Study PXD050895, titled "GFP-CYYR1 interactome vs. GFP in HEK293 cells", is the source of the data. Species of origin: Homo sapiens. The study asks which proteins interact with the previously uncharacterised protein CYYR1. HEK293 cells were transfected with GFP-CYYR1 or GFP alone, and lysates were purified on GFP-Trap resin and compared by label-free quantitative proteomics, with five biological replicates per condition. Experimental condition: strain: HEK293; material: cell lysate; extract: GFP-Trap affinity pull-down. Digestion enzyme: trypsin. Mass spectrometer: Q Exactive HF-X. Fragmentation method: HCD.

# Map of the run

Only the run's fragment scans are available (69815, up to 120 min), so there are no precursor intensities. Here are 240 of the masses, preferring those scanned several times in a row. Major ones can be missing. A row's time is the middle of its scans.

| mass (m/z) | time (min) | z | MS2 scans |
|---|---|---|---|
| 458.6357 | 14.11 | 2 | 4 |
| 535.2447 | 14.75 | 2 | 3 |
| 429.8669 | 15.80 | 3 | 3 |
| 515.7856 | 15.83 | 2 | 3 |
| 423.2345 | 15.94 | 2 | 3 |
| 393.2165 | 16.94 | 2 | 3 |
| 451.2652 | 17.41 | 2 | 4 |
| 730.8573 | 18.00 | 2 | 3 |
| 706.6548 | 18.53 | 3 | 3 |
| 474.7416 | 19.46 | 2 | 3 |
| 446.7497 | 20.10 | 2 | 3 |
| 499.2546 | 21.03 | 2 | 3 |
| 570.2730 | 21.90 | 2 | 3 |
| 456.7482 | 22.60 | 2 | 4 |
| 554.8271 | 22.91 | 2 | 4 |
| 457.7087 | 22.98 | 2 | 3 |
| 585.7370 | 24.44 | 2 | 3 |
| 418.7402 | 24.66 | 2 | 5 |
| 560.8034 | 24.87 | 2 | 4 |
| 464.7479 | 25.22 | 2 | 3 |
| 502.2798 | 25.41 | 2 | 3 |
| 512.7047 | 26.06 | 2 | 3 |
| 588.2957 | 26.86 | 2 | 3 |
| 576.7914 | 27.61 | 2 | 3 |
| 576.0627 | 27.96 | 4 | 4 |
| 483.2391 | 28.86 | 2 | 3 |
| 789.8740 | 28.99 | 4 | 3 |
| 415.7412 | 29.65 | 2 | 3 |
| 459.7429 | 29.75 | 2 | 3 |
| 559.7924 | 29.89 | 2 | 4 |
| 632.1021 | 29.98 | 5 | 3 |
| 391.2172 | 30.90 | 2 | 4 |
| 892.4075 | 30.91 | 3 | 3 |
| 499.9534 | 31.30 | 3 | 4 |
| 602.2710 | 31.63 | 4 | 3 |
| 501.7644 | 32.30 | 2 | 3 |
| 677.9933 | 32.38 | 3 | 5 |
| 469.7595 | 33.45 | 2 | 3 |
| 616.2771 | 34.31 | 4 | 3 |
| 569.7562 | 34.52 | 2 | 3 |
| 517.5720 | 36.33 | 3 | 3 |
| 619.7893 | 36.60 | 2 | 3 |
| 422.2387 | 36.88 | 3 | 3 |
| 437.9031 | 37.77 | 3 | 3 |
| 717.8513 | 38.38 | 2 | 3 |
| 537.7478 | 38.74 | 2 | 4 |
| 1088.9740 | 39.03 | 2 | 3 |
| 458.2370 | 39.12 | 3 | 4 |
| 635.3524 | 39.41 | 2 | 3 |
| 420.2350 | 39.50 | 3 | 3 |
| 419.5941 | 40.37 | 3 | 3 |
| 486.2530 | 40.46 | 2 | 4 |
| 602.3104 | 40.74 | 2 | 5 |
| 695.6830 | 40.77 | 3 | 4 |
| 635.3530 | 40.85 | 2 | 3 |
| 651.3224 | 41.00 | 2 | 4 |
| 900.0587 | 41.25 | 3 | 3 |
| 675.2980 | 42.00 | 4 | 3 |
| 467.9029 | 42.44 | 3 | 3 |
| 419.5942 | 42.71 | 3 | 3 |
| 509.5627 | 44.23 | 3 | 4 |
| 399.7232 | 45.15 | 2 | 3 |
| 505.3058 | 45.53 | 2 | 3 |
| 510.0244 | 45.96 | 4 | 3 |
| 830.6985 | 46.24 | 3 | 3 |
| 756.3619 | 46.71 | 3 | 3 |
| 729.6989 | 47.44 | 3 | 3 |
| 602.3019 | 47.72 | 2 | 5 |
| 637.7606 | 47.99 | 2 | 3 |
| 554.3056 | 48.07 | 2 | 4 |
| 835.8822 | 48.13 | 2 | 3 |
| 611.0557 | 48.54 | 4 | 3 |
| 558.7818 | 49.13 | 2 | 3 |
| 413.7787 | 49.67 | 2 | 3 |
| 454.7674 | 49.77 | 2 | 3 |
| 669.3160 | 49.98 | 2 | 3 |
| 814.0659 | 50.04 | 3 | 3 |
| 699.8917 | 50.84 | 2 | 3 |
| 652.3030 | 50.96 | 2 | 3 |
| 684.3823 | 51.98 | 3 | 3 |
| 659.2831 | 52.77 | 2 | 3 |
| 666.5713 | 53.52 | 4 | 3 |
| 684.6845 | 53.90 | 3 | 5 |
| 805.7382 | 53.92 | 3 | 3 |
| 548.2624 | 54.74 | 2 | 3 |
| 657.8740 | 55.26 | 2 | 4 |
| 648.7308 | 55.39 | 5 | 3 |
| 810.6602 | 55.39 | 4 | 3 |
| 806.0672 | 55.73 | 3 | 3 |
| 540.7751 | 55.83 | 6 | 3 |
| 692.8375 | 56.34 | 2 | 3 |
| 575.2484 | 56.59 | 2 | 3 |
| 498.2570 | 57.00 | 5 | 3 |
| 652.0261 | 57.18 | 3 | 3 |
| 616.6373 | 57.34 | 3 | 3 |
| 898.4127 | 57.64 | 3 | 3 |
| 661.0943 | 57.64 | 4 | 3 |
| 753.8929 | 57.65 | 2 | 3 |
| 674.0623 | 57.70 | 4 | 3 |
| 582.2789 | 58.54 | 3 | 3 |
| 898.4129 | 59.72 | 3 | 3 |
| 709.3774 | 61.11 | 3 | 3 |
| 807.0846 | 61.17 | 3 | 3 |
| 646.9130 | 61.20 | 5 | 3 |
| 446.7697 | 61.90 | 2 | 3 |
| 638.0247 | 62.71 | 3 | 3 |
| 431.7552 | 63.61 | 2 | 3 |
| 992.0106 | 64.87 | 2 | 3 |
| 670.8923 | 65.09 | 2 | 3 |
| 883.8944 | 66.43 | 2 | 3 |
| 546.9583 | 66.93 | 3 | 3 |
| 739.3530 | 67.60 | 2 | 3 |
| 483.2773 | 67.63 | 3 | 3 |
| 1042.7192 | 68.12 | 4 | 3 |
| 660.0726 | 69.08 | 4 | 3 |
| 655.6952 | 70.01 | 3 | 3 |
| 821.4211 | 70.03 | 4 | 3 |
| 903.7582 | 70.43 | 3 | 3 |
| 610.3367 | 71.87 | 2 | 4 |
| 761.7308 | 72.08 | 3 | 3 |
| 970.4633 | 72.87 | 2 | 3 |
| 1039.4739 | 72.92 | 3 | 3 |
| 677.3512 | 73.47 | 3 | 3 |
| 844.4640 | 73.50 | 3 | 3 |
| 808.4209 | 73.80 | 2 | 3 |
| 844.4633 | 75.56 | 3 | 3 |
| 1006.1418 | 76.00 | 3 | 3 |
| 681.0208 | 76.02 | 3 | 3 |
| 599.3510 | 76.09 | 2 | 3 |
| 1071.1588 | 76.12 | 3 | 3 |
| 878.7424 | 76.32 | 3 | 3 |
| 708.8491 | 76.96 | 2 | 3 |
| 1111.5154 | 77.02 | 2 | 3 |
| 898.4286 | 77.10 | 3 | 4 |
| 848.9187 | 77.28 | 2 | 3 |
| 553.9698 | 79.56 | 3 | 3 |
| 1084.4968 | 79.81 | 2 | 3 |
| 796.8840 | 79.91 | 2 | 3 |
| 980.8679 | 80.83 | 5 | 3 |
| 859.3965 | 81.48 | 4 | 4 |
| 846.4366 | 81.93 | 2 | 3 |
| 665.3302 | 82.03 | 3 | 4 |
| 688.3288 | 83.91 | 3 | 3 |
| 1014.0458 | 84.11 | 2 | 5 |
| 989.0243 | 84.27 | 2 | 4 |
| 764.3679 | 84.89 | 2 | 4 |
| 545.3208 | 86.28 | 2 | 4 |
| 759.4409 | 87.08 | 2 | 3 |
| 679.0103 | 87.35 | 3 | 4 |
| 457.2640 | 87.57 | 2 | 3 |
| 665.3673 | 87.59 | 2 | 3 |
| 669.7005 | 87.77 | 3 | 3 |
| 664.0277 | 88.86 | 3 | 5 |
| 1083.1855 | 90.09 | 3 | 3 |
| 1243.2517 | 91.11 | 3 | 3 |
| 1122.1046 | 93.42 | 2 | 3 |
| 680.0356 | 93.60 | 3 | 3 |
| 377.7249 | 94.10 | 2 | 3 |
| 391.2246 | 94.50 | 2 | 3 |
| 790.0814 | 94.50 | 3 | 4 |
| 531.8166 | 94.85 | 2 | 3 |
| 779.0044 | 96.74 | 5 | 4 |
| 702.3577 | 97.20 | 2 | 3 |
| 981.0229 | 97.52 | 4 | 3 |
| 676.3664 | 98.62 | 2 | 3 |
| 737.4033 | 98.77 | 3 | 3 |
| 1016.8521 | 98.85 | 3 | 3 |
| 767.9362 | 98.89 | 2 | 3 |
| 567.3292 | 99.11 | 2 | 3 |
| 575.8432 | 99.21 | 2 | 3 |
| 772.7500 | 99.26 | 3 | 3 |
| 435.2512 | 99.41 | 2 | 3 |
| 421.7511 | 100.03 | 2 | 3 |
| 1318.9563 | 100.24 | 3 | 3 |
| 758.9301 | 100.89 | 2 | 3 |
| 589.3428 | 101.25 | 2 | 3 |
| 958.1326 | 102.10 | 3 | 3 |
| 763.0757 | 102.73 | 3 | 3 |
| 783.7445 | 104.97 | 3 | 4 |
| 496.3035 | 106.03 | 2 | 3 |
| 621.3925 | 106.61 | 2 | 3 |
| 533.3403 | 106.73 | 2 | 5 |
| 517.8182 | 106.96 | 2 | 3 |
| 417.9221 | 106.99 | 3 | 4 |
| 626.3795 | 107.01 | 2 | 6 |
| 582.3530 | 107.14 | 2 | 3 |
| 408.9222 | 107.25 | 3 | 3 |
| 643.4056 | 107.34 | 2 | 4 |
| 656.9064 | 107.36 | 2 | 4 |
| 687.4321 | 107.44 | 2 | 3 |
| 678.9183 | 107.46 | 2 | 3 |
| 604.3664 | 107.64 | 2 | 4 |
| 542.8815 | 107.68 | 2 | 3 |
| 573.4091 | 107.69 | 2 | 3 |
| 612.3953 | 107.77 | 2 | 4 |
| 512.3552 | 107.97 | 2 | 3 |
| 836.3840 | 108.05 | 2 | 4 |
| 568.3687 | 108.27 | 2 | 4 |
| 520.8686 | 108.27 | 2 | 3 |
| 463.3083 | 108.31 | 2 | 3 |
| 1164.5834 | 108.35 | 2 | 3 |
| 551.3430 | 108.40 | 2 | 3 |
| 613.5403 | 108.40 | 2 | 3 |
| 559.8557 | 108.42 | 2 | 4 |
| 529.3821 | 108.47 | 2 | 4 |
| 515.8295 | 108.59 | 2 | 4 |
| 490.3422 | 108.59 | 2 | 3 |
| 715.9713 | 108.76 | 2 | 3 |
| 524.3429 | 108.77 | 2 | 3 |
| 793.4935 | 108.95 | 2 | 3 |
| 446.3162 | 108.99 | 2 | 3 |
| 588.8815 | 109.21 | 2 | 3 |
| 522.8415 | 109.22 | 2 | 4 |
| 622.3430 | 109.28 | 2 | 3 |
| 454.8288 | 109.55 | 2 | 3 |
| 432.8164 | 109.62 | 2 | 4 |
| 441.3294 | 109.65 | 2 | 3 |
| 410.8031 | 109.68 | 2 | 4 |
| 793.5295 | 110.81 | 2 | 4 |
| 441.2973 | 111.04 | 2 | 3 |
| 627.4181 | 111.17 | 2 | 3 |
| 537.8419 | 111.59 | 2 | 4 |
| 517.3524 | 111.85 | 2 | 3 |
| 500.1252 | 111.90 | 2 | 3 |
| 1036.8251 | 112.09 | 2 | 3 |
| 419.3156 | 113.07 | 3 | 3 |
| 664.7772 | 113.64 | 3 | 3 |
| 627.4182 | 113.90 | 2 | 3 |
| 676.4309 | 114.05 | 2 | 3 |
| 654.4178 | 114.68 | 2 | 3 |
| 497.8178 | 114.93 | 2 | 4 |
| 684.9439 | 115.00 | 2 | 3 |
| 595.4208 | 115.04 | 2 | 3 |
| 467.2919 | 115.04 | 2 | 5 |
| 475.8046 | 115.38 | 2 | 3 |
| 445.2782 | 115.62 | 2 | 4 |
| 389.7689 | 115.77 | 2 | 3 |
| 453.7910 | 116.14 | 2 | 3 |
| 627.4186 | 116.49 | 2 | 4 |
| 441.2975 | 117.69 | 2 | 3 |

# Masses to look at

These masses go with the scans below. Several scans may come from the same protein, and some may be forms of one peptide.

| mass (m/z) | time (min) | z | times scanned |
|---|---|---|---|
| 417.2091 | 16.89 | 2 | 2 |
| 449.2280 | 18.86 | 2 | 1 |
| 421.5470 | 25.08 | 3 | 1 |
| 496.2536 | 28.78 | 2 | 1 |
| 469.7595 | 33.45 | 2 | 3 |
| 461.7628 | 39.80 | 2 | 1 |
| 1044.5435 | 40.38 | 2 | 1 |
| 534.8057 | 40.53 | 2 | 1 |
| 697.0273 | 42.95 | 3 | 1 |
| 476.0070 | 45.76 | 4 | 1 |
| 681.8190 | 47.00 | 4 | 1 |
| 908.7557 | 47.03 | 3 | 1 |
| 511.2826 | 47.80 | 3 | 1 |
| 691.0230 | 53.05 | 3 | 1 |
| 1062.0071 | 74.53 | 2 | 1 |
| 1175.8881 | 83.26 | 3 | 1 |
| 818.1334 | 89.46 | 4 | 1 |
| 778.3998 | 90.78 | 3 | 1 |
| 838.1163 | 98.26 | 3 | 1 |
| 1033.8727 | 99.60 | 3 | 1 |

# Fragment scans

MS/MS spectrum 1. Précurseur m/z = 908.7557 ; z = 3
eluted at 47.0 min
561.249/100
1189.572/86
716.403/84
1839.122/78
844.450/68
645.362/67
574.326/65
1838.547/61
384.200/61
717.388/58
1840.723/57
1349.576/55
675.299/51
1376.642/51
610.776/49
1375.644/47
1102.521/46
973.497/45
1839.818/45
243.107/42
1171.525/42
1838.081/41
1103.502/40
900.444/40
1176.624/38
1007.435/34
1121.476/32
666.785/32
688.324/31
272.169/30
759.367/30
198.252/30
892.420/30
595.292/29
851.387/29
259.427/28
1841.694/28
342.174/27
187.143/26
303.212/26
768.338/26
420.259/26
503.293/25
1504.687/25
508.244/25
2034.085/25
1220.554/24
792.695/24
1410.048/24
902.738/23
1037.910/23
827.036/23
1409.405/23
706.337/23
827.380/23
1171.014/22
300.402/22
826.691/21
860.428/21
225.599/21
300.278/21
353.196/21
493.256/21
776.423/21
Candidate: VFHHNAWDNVEWSEEQAAAAERK (confident, 99%)
From: tRNA N(3)-cytidine methyltransferase METTL2B (METTL2B, Q6P1Q9) (or a close relative)
Fragment matches: y2 (303.212) | y4 (503.293) | y5 (574.326) | y6 (645.362) | y7 (716.403) | y8 (844.450) | y9 (973.497) | y11 (1189.572) | y11++ (595.292) | y12 (1375.644) | y12++ (688.324) | y13 (1504.687) | y19++ (1102.521) | y20++ (1171.014) | b3 (384.200) | b6 (706.337) | b7 (892.420) | b8 (1007.435) | b9 (1121.476) | b9++ (561.249) | b10 (1220.554) | b10++ (610.776) | b11 (1349.576) | b11++ (675.299) | b12++ (768.338) | b11-NH3++ (666.785) | precursor-H2O+++ (902.738) | int QAAA (342.174) | y20++ M+1 (1171.525) | y12 M+1 (1376.642)

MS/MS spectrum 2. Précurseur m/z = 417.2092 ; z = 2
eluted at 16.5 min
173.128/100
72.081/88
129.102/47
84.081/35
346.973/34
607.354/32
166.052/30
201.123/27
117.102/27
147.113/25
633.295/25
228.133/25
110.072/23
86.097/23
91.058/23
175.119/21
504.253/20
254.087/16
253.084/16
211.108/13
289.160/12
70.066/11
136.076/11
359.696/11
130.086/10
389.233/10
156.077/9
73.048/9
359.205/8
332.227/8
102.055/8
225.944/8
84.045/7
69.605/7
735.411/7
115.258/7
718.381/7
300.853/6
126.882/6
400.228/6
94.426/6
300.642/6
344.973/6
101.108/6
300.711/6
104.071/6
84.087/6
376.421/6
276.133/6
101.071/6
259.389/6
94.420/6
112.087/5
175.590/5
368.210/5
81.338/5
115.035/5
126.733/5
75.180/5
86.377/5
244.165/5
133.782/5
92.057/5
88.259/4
Candidate: SLESQGGR (probable, 90%)
From: CWF19-like protein 2 (CWF19L2, Q2TBE0)
Fragment matches: y1 (175.119) | y3 (289.160) | y5 (504.253) | y6 (633.295) | b2 (201.123) | a2 (173.128) | imm(E-H2O) (84.045) | imm(L/I) (86.097) | imm(Q) (101.071) | imm(E) (102.055) | imm(R-NH3) (112.087)

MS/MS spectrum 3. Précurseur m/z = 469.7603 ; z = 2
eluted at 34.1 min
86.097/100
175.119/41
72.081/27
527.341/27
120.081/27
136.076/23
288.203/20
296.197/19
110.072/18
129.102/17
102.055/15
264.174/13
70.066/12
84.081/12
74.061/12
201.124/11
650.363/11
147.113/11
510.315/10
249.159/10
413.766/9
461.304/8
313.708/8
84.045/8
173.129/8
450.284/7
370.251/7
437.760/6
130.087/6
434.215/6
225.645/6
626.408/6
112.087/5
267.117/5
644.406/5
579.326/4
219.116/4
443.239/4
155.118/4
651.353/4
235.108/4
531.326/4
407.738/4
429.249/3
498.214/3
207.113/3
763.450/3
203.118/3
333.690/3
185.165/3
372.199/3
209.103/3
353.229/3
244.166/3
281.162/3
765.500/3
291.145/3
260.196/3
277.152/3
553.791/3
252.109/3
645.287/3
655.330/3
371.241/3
Candidate: M[Oxidation]FLKDLR (probable, 95%)
From: Zinc finger CCCH-type antiviral protein 1-like (ZC3HAV1L, Q96H79)
Fragment matches: y1 (175.119) | y2 (288.203) | y4 (531.326) | y5 (644.406) | y5-H2O (626.408) | y5-H2O++ (313.708) | a2 (267.117) | precursor-CH4SO++ (437.760) | imm(K-NH3) (84.081) | imm(L/I) (86.097) | imm(R-NH3) (112.087) | imm(F) (120.081)
Probable second peptide in the scan: M[Oxidation]VNHFIAEFKR [z=3] - y3 (450.284) | b4 (498.214) | y4 (579.326) | y5 (650.363) | y6 (763.450)

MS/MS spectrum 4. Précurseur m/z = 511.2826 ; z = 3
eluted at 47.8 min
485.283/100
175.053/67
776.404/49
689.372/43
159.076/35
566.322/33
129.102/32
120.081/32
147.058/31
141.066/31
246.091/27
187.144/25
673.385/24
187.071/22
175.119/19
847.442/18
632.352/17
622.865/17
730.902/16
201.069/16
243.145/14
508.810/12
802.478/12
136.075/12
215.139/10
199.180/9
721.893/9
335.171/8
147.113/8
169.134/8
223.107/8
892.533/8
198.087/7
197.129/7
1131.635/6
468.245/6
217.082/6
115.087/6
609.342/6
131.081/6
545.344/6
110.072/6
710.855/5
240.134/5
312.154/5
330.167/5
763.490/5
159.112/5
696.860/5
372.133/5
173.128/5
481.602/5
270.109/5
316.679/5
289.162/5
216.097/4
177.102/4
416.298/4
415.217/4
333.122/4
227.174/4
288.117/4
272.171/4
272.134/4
Candidate: ADTIDTIEKEIRK (confident, 99%)
From: Ubiquitin carboxyl-terminal hydrolase 15 (USP15, Q9Y4E8)
Fragment matches: y1 (147.113) | y3 (416.298) | y4 (545.344) | y6 (802.478) | y8++ (508.810) | y9 (1131.635) | y9++ (566.322) | y10++ (622.865) | y11++ (673.385) | y12++ (730.902) | b2 (187.071) | b3 (288.117) | y1-H2O (129.102) | y12-H2O++ (721.893) | b3-H2O (270.109) | a2 (159.076) | int DTI-H2O (312.154) | int DTI (330.167)

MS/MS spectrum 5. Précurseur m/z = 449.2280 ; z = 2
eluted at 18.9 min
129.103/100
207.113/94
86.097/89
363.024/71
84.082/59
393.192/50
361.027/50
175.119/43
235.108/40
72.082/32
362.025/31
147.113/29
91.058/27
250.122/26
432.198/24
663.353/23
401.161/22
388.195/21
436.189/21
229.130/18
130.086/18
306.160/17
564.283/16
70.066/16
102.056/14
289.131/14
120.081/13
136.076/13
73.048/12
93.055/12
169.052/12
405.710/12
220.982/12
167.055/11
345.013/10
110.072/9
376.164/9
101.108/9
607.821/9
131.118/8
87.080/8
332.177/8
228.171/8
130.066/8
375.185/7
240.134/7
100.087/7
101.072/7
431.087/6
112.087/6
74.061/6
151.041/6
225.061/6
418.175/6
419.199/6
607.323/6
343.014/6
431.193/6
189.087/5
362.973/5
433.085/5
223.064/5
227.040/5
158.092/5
Candidate: SFVKGECK (confident, 99%)
From: Zinc finger CCCH-type antiviral protein 1-like (ZC3HAV1L, Q96H79)
Fragment matches: y1 (147.113) | y2 (250.122) | y4 (436.189) | y5 (564.283) | y6 (663.353) | y6++ (332.177) | y7++ (405.710) | b2 (235.108) | y1-H2O (129.103) | y1-NH3 (130.086) | y4-H2O (418.175) | a2 (207.113) | imm(V) (72.082) | imm(K-NH3) (84.082) | imm(K) (101.108) | imm(E) (102.056) | imm(F) (120.081)

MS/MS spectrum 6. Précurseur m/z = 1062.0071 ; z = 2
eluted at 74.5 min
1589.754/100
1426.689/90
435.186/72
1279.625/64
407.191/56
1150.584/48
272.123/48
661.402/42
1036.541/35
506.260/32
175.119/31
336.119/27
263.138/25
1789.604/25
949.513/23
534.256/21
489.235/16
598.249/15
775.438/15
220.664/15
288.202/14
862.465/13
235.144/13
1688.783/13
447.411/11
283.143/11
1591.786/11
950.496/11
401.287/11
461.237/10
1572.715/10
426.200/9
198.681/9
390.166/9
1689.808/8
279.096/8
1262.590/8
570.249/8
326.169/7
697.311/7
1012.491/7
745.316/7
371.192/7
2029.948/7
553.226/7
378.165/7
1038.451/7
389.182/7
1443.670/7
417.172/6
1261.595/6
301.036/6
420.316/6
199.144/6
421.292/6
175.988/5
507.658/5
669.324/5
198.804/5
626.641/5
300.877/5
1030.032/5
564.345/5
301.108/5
Candidate: VGDYVYFENSSSNPYLIR (confident, 99%)
From: Metastasis-associated protein MTA1 (MTA1, Q13330) (or a close relative)
Fragment matches: y1 (175.119) | y2 (288.202) | y3 (401.287) | y4 (564.345) | y5 (661.402) | y6 (775.438) | y7 (862.465) | y8 (949.513) | y9 (1036.541) | y10 (1150.584) | y11 (1279.625) | y12 (1426.689) | y13 (1589.754) | b3 (272.123) | b4 (435.186) | b5 (534.256) | b6 (697.311) | y11-NH3 (1262.590) | y13-NH3 (1572.715) | b4-H2O (417.172) | a4 (407.191) | a5 (506.260) | a6 (669.324) | int YV-CO (235.144) | int YV (263.138) | int DY (279.096) | int GDY (336.119) | int DYV (378.165) | int YVY (426.200)

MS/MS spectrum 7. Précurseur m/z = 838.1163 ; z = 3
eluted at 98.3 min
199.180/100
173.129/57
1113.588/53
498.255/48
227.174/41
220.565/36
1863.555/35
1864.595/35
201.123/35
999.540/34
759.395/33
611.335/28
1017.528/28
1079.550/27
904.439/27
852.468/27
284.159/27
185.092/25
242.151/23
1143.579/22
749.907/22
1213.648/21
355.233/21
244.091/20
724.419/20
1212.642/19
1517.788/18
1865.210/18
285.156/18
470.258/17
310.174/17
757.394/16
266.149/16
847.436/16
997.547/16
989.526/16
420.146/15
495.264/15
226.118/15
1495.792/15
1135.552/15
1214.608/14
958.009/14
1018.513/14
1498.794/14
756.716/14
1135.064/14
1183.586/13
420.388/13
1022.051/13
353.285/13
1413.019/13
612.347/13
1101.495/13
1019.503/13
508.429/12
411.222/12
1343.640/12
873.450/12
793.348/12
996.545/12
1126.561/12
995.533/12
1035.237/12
Candidate: unidentified

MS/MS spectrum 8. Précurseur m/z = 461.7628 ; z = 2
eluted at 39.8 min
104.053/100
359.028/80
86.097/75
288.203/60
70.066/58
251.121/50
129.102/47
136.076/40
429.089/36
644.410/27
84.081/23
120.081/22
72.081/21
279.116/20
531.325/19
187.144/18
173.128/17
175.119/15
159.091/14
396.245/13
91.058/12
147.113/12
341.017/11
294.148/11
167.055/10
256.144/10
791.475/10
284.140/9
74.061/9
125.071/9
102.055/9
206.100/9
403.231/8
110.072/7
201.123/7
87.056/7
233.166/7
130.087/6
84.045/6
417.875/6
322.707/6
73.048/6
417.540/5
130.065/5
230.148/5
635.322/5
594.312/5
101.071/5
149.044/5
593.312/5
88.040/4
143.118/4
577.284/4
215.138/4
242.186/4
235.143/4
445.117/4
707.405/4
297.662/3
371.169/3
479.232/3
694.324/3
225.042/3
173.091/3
Compared with scan 3, the neutral mass is about 15.99 Da lighter. Recurring here: that scan's y1, y2, y4 and y5.
Candidate: MFLKDLR (confident, 99%)
From: Zinc finger CCCH-type antiviral protein 1-like (ZC3HAV1L, Q96H79)
Fragment matches: y1 (175.119) | y2 (288.203) | y3 (403.231) | y4 (531.325) | y5 (644.410) | y5++ (322.707) | y6 (791.475) | y6++ (396.245) | b2 (279.116) | b5 (635.322) | a2 (251.121) | int LK (242.186) | imm(K-NH3) (84.081) | imm(L/I) (86.097) | imm(D) (88.040) | imm(M) (104.053) | imm(F) (120.081)

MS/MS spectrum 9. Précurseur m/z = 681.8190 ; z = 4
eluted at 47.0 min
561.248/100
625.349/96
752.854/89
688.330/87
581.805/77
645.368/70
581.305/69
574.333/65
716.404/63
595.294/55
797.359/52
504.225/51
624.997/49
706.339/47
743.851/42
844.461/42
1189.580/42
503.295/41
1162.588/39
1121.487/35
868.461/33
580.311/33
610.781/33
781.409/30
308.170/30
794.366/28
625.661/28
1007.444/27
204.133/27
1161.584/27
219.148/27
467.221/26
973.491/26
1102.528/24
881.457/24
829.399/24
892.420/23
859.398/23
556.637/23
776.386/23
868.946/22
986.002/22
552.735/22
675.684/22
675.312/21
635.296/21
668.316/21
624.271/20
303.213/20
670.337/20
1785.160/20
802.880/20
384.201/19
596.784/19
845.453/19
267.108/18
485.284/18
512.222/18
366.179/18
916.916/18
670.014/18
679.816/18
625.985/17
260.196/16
Same neutral mass as scan 1, at another charge and at about the same time. Shared peaks include scan 1's y5, y6, y7, y8, y9, y11, y11++ and y12++.
Candidate: VFHHNAWDNVEWSEEQAAAAERK (confident, 99%)
From: tRNA N(3)-cytidine methyltransferase METTL2B (METTL2B, Q6P1Q9) (or a close relative)
Fragment matches: y2 (303.213) | y4 (503.295) | y5 (574.333) | y6 (645.368) | y7 (716.404) | y8 (844.461) | y9 (973.491) | y10 (1102.528) | y11 (1189.580) | y11++ (595.294) | y12++ (688.330) | y13++ (752.854) | y15++ (859.398) | y16++ (916.916) | b3 (384.201) | b5 (635.296) | b6 (706.339) | b7 (892.420) | b8 (1007.444) | b8++ (504.225) | b9 (1121.487) | b9++ (561.248) | b10++ (610.781) | b11++ (675.312) | y4-H2O (485.284) | y12-NH3++ (679.816) | y13-H2O++ (743.851) | b9-NH3++ (552.735) | a2 (219.148)

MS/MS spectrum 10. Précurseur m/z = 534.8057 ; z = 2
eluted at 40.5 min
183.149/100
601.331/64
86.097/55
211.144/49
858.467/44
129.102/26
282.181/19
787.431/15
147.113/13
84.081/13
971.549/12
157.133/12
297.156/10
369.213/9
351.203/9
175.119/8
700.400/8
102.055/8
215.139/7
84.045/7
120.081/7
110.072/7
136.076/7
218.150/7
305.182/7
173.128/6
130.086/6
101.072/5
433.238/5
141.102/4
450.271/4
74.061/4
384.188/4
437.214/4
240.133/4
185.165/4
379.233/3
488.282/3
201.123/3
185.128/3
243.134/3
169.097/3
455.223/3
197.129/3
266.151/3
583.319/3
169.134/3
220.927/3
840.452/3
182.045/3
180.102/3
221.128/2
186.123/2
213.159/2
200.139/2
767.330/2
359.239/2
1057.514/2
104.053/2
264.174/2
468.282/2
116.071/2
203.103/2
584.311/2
Candidate: PLASVPAQSAK (confident, 99%)
From: Zinc finger CCCH-type antiviral protein 1-like (ZC3HAV1L, Q96H79)
Fragment matches: y1 (147.113) | y2 (218.150) | y3 (305.182) | y4 (433.238) | y6 (601.331) | y7 (700.400) | y8 (787.431) | y9 (858.467) | y10 (971.549) | b2 (211.144) | b3 (282.181) | b4 (369.213) | b5 (468.282) | y1-H2O (129.102) | y1-NH3 (130.086) | y2-H2O (200.139) | y2-NH3 (201.123) | y6-H2O (583.319) | y9-H2O (840.452) | b3-H2O (264.174) | b4-H2O (351.203) | b5-H2O (450.271) | a2 (183.149) | int PA-CO (141.102) | int LA-CO (157.133) | int PA (169.097) | int VP-CO (169.134) | int LA (185.128) | int VP (197.129) | int PAQ (297.156) | int PAQS (384.188) | int PAQSA (455.223) | imm(Q-NH3) (84.045) | imm(K-NH3) (84.081) | imm(L/I) (86.097) | imm(Q) (101.072)

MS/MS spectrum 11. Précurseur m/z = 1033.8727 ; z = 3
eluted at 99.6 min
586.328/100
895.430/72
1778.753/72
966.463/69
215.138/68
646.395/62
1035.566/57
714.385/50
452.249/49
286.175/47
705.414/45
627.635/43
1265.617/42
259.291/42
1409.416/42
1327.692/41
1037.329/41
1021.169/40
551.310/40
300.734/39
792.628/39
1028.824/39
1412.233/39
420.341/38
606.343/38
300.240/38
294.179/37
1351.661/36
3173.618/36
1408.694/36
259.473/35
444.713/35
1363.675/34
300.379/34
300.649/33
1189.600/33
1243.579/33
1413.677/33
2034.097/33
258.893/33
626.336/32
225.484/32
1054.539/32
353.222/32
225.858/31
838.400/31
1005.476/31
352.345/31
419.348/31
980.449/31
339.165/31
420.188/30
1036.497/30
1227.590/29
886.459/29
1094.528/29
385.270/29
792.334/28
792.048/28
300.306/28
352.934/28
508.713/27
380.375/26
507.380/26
Candidate: TIALNGVEDVRTVLEHYALEDDPLAAFK (possible, 60%)
From: Mitochondrial import inner membrane translocase subunit TIM50 (TIMM50, Q3ZCQ8), if the peptide is right
Fragment matches: y2 (294.179) | y6 (646.395) | y9 (1005.476) | y11 (1189.600) | y22++ (1265.617) | b2 (215.138) | b3 (286.175) | b22++ (1227.590) | b9-H2O (895.430) | b12-H2O++ (626.336)

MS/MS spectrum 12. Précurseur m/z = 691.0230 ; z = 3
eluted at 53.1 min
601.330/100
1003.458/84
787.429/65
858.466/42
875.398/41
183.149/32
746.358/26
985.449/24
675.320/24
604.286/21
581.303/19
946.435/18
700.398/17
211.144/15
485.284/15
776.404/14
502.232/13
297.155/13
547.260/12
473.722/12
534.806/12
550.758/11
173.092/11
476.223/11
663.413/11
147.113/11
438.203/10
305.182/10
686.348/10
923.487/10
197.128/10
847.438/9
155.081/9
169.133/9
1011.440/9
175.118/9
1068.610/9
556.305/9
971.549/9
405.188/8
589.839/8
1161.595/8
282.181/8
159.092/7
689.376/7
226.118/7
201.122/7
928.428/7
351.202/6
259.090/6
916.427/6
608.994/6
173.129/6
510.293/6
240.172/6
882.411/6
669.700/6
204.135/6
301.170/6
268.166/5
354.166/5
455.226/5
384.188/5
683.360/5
Compared with scan 10, this peptide measures about 1002.45 Da heavier. Shared peaks include scan 10's y1, y3, y6, y7, y8, y9 and y10.
Candidate: [Gln->pyro-Glu]-QGVHAAGAAEAGPLASVPAQSAK (confident, 99%)
From: Zinc finger CCCH-type antiviral protein 1-like (ZC3HAV1L, Q96H79)
Fragment matches: y1 (147.113) | y3 (305.182) | y6 (601.330) | y6++ (301.170) | y7 (700.398) | y8 (787.429) | y9 (858.466) | y10 (971.549) | y11 (1068.610) | y11++ (534.806) | b4 (405.188) | b5 (476.223) | b6 (547.260) | b7 (604.286) | b8 (675.320) | b9 (746.358) | b10 (875.398) | b10++ (438.203) | b11 (946.435) | b11++ (473.722) | b12 (1003.458) | b12++ (502.232) | b13++ (550.758) | y2-NH3 (201.122) | b11-H2O (928.428) | b12-H2O (985.449) | int GP (155.081) | int VP-CO (169.133) | int PL-CO (183.149) | int VP (197.128) | int PL (211.144) | int AGP (226.118) | int GPL (268.166) | int PLA (282.181) | int PAQ (297.155) | int PAQS (384.188) | int PAQSA (455.226)

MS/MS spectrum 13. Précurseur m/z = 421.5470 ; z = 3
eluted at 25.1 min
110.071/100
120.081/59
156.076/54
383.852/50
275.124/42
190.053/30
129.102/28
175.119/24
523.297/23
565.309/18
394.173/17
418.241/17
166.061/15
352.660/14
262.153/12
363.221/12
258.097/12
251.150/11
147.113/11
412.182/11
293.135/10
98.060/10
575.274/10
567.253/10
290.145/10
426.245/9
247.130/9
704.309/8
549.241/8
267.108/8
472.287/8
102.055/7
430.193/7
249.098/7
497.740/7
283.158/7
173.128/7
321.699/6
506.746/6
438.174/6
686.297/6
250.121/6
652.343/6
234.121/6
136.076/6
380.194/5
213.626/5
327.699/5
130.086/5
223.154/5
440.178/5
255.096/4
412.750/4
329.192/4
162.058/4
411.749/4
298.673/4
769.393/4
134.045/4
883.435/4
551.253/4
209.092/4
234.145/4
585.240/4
Candidate: IHENGFFKDR (confident, 99%)
From: tRNA N(3)-cytidine methyltransferase METTL2B (METTL2B, Q6P1Q9) (or a close relative)
Fragment matches: y1 (175.119) | y2 (290.145) | y3 (418.241) | y4 (565.309) | y4++ (283.158) | y6 (769.393) | y7 (883.435) | y8++ (506.746) | y9++ (575.274) | y9+++ (383.852) | b2 (251.150) | b3 (380.194) | b5 (551.253) | y8-H2O++ (497.740) | a2 (223.154) | int HENG (438.174) | imm(E) (102.055) | imm(H) (110.071) | imm(F) (120.081)

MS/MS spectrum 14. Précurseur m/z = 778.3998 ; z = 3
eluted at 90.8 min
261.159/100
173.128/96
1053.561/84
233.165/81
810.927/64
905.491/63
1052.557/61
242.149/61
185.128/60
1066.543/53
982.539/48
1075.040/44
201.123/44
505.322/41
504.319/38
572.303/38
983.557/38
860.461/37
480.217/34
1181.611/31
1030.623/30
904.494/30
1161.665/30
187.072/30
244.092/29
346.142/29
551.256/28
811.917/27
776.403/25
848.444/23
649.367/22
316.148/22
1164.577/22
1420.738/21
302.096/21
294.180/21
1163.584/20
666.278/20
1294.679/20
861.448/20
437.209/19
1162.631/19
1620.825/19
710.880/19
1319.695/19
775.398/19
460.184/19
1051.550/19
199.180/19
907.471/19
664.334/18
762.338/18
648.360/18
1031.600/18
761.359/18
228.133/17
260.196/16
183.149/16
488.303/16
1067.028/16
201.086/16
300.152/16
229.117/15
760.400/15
Candidate: ALGEDQVAETSAMSDVLKDILK (probable, 90%)
From: C2 domain-containing protein 2 (C2CD2, Q9Y426)
Fragment matches: y2 (260.196) | y4 (488.303) | y9 (1030.623) | y10 (1161.665) | y13++ (710.880) | y14++ (775.398) | y15 (1620.825) | y15++ (810.927) | y16++ (860.461) | y20++ (1075.040) | b2 (185.128) | b3 (242.149) | y20-NH3++ (1066.543) | int LGE (300.152) | int GED (302.096)

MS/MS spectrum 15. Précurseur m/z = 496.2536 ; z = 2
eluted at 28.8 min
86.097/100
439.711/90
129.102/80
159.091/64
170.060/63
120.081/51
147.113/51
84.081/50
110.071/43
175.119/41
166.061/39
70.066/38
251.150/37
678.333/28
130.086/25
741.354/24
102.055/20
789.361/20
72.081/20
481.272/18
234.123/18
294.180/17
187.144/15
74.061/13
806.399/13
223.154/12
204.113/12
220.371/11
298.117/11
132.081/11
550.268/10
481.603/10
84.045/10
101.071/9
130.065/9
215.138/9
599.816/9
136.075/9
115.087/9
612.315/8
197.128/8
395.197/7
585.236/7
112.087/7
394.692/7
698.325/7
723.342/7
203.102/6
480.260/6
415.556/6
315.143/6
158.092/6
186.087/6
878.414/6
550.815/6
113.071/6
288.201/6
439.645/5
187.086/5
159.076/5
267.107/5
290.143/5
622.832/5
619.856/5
Relative to scan 13, this peptide measures about 271.13 Da lighter. Shared peaks include that scan's b2. Shifted by that mass, divided by the ion's charge: scan 13's y3 to 147.113 (y1 here), y4 to 294.180 (y2 here), y7 to 612.315 (y5 here), y9++ to 439.711 (y7++ here).
Candidate: IHENGFFK (confident, 99%)
From: tRNA N(3)-cytidine methyltransferase METTL2B (METTL2B, Q6P1Q9) (or a close relative)
Fragment matches: y1 (147.113) | y2 (294.180) | y5 (612.315) | y6 (741.354) | y7 (878.414) | y7++ (439.711) | b2 (251.150) | b6 (698.325) | y1-H2O (129.102) | y1-NH3 (130.086) | y4-H2O (480.260) | y6-H2O (723.342) | a2 (223.154) | imm(E-H2O) (84.045) | imm(K-NH3) (84.081) | imm(L/I) (86.097) | imm(E) (102.055) | imm(H) (110.071) | imm(F) (120.081)

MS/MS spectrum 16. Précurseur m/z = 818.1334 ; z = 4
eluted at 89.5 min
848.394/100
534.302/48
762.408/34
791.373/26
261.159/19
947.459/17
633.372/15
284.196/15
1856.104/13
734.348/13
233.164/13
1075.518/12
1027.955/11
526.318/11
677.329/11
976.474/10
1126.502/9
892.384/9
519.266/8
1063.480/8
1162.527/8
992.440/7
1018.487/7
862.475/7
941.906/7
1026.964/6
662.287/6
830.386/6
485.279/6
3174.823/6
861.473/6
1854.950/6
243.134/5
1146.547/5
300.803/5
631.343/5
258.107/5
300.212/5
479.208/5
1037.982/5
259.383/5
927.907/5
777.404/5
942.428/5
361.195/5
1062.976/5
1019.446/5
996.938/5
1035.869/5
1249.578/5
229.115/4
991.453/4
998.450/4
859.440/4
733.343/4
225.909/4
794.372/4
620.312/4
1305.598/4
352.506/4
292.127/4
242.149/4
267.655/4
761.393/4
Candidate: FLLQEVETQEGLGDAEAEAAAGAVGGGGTSAWR + a sodium ion in place of a proton (+21.982 Da) (site open) (probable, 90%)
From: Zinc finger CCCH-type antiviral protein 1-like (ZC3HAV1L, Q96H79)
Fragment matches: y2 (361.195) | y4 (519.266) | y5 (620.312) | y6 (677.329) | y7 (734.348) | y8 (791.373) | y9 (848.394) | y10 (947.459) | y11 (1018.487) | y12 (1075.518) | y13 (1146.547) | y21++ (941.906) | y22++ (998.450) | y23++ (1026.964) | b2 (261.159) | b5 (631.343) | b7 (859.440) | y9-H2O (830.386) | b4-NH3 (485.279) | a2 (233.164) | int EV (229.115) | int LQ (242.149) | int QE (258.107)

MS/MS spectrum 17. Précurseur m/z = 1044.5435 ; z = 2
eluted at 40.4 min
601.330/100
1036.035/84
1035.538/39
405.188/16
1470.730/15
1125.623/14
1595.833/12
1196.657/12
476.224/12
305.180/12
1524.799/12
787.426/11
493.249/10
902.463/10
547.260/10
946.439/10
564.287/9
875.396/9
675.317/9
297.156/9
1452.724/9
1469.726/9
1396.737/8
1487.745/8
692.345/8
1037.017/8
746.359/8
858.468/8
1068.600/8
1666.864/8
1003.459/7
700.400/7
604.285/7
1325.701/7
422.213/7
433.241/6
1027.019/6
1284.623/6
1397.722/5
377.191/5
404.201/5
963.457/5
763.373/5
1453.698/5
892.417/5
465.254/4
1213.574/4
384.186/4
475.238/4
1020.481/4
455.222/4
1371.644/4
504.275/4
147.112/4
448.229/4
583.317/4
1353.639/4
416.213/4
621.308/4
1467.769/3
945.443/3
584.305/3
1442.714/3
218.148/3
Compared with scan 12, the neutral mass is about 17.03 Da heavier. The peaks in common include scan 12's y1, y3, y6, y7, y8, y9 and y11. Moved by the same mass: that scan's b4 to 422.213, b5 to 493.249, b6 to 564.287, b7 to 621.308, b8 to 692.345.
Candidate: QGVHAAGAAEAGPLASVPAQSAK (confident, 99%)
From: Zinc finger CCCH-type antiviral protein 1-like (ZC3HAV1L, Q96H79)
Fragment matches: y1 (147.112) | y2 (218.148) | y3 (305.180) | y4 (433.241) | y5 (504.275) | y6 (601.330) | y7 (700.400) | y8 (787.426) | y9 (858.468) | y11 (1068.600) | y12 (1125.623) | y13 (1196.657) | y14 (1325.701) | y15 (1396.737) | y16 (1467.769) | y17 (1524.799) | y18 (1595.833) | y19 (1666.864) | y20++ (902.463) | b4 (422.213) | b5 (493.249) | b6 (564.287) | b7 (621.308) | b8 (692.345) | b9 (763.373) | b10 (892.417) | b11 (963.457) | b12 (1020.481) | b17 (1487.745) | y4-NH3 (416.213) | y6-H2O (583.317) | y6-NH3 (584.305) | b4-H2O (404.201) | b4-NH3 (405.188) | b5-H2O (475.238) | b5-NH3 (476.224) | b6-NH3 (547.260) | b7-NH3 (604.285) | b8-NH3 (675.317) | b9-NH3 (746.359) | b10-NH3 (875.396) | b11-H2O (945.443) | b11-NH3 (946.439) | b12-NH3 (1003.459) | b15-NH3 (1284.623) | b16-NH3 (1371.644) | b17-NH3 (1470.730) | a5 (465.254) | precursor-H2O++ (1035.538) | precursor-NH3++ (1036.035) | int PAQ (297.156) | int PAQS (384.186) | int PAQSA (455.222)

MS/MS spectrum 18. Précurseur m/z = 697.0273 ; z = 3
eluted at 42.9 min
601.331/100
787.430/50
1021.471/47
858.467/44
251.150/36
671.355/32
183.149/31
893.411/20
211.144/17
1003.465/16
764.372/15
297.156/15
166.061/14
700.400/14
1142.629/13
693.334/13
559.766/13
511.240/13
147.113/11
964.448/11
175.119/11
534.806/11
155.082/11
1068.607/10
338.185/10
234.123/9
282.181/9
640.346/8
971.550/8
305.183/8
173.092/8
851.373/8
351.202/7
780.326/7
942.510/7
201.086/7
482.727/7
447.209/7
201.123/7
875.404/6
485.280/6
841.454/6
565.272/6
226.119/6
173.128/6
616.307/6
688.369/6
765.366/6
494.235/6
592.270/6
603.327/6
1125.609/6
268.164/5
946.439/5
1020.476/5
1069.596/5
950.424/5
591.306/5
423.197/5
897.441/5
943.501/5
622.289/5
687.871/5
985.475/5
Against scan 17, the neutral mass is about 0.99 Da heavier. Shared peaks include scan 17's y1, y3, y6, y7, y8, y9 and y11. Moved by the same mass: scan 17's b4 to 423.197, b5 to 494.235, b6 to 565.272, b7 to 622.289, b8 to 693.334.
Candidate: Q[Deamidated]GVHAAGAAEAGPLASVPAQSAK (confident, 98%)
From: Zinc finger CCCH-type antiviral protein 1-like (ZC3HAV1L, Q96H79)
Fragment matches: y1 (147.113) | y3 (305.183) | y6 (601.331) | y7 (700.400) | y8 (787.430) | y9 (858.467) | y10 (971.550) | y11 (1068.607) | y11++ (534.806) | b4 (423.197) | b5 (494.235) | b6 (565.272) | b7 (622.289) | b8 (693.334) | b9 (764.372) | b10 (893.411) | b10++ (447.209) | b11 (964.448) | b11++ (482.727) | b12 (1021.471) | b12++ (511.240) | b13++ (559.766) | b14++ (616.307) | y2-NH3 (201.123) | y21-NH3++ (943.501) | b10-H2O (875.404) | b11-H2O (946.439) | b12-H2O (1003.465) | int GP (155.082) | int AE-CO (173.092) | int PL-CO (183.149) | int AE (201.086) | int PL (211.144) | int AGP (226.119) | int GPL (268.164) | int PLA (282.181) | int PAQ (297.156)

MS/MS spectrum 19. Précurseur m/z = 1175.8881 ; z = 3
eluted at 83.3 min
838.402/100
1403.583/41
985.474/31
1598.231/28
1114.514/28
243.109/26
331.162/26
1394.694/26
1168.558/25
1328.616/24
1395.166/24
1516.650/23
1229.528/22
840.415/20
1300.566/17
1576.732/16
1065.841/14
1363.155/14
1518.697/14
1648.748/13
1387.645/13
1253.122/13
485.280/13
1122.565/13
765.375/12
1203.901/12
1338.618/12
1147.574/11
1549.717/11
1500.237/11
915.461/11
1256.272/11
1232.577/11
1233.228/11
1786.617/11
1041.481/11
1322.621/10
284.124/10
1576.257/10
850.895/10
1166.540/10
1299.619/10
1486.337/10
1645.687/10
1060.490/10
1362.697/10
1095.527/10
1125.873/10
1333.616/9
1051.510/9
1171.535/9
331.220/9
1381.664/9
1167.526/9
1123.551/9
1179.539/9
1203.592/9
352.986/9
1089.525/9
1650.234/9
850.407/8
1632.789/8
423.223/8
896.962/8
Candidate: TQTPPVEENVTQKISDLEICADEFPGSSATYR (probable, 90%)
From: tRNA N(3)-cytidine methyltransferase METTL2B (METTL2B, Q6P1Q9)
Fragment matches: y8 (838.402) | y9 (985.474) | y10 (1114.514) | y11 (1229.528) | y12 (1300.566) | y13 (1403.583) | y14 (1516.650) | y15 (1645.687) | y24++ (1322.621) | y28++ (1549.717) | y29++ (1598.231) | y29+++ (1065.841) | y30++ (1648.748) | b3 (331.162) | b10 (1095.527) | b11-NH3 (1179.539) | int PPVE (423.223)

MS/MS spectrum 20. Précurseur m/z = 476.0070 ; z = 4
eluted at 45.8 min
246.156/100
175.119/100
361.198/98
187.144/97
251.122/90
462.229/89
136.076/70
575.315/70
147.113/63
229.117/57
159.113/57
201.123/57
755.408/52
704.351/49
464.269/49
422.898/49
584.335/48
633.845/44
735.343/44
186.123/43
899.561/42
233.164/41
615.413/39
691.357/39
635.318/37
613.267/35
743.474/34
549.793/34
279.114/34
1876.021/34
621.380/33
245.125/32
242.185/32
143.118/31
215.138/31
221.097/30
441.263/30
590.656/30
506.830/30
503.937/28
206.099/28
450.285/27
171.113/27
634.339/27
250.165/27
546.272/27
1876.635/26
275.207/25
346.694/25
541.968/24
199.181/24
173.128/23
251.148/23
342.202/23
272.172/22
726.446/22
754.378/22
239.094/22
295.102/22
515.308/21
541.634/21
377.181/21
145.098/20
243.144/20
Relative to scan 8, the neutral mass is about 978.49 Da heavier. Shared peaks include that scan's b2, b5 and y1.
Candidate: MFLKDLRGHVELSEAR (confident, 99%)
From: Zinc finger CCCH-type antiviral protein 1-like (ZC3HAV1L, Q96H79)
Fragment matches: y1 (175.119) | y2 (246.156) | y4 (462.229) | y5 (575.315) | y6 (704.351) | y11++ (633.845) | y11+++ (422.898) | y12++ (691.357) | y13++ (755.408) | y13+++ (503.937) | y14+++ (541.634) | y15+++ (590.656) | b2 (279.114) | b5 (635.318) | b9++ (549.793) | a2 (251.122) | precursor+++ (634.339) | int VEL (342.202) | int LRGH (464.269) | y14+++ M+1 (541.968)

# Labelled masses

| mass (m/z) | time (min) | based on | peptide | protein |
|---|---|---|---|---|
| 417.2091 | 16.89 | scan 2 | SLESQGGR | CWF19L2 |
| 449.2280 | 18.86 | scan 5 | SFVKGECK | ZC3HAV1L |
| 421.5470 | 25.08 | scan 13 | IHENGFFKDR | METTL2B (or a close relative) |
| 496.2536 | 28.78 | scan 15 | IHENGFFK | METTL2B (or a close relative) |
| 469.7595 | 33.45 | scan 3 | M[Oxidation]FLKDLR | ZC3HAV1L |
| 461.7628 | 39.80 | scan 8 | MFLKDLR | ZC3HAV1L |
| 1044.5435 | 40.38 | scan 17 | QGVHAAGAAEAGPLASVPAQSAK | ZC3HAV1L |
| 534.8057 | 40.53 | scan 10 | PLASVPAQSAK | ZC3HAV1L |
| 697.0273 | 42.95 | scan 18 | Q[Deamidated]GVHAAGAAEAGPLASVPAQSAK | ZC3HAV1L |
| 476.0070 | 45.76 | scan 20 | MFLKDLRGHVELSEAR | ZC3HAV1L |
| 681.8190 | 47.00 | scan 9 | VFHHNAWDNVEWSEEQAAAAERK | METTL2B (or a close relative) |
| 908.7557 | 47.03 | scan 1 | VFHHNAWDNVEWSEEQAAAAERK | METTL2B (or a close relative) |
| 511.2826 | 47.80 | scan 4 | ADTIDTIEKEIRK | USP15 |
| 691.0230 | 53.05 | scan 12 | [Gln->pyro-Glu]-QGVHAAGAAEAGPLASVPAQSAK | ZC3HAV1L |
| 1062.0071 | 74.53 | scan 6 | VGDYVYFENSSSNPYLIR | MTA1 (or a close relative) |
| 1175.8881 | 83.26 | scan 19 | TQTPPVEENVTQKISDLEICADEFPGSSATYR | METTL2B |
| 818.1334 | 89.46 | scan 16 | FLLQEVETQEGLGDAEAEAAAGAVGGGGTSAWR with a sodium ion in place of a proton (+21.982 Da) (unlocalised) | ZC3HAV1L |
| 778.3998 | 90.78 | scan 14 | ALGEDQVAETSAMSDVLKDILK | C2CD2 |
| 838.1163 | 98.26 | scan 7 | no label | - |
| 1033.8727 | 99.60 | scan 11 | TIALNGVEDVRTVLEHYALEDDPLAAFK (uncertain) | TIMM50, if the peptide is right |

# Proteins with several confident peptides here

- Scans 1, 9, 13, 15 and 19: 4 peptides of tRNA N(3)-cytidine methyltransferase METTL2B (METTL2B, Q6P1Q9). These scans cover residues 31-53, 84-93 and 152-183 of its 378 residues. 3 of the peptides could also come from a close relative.
- Scans 3, 5, 8, 10, 12, 16, 17, 18 and 20: 6 peptides of Zinc finger CCCH-type antiviral protein 1-like (ZC3HAV1L, Q96H79). These scans cover residues 21-36, 49-81, 196-203 and 269-291 of its 300 residues.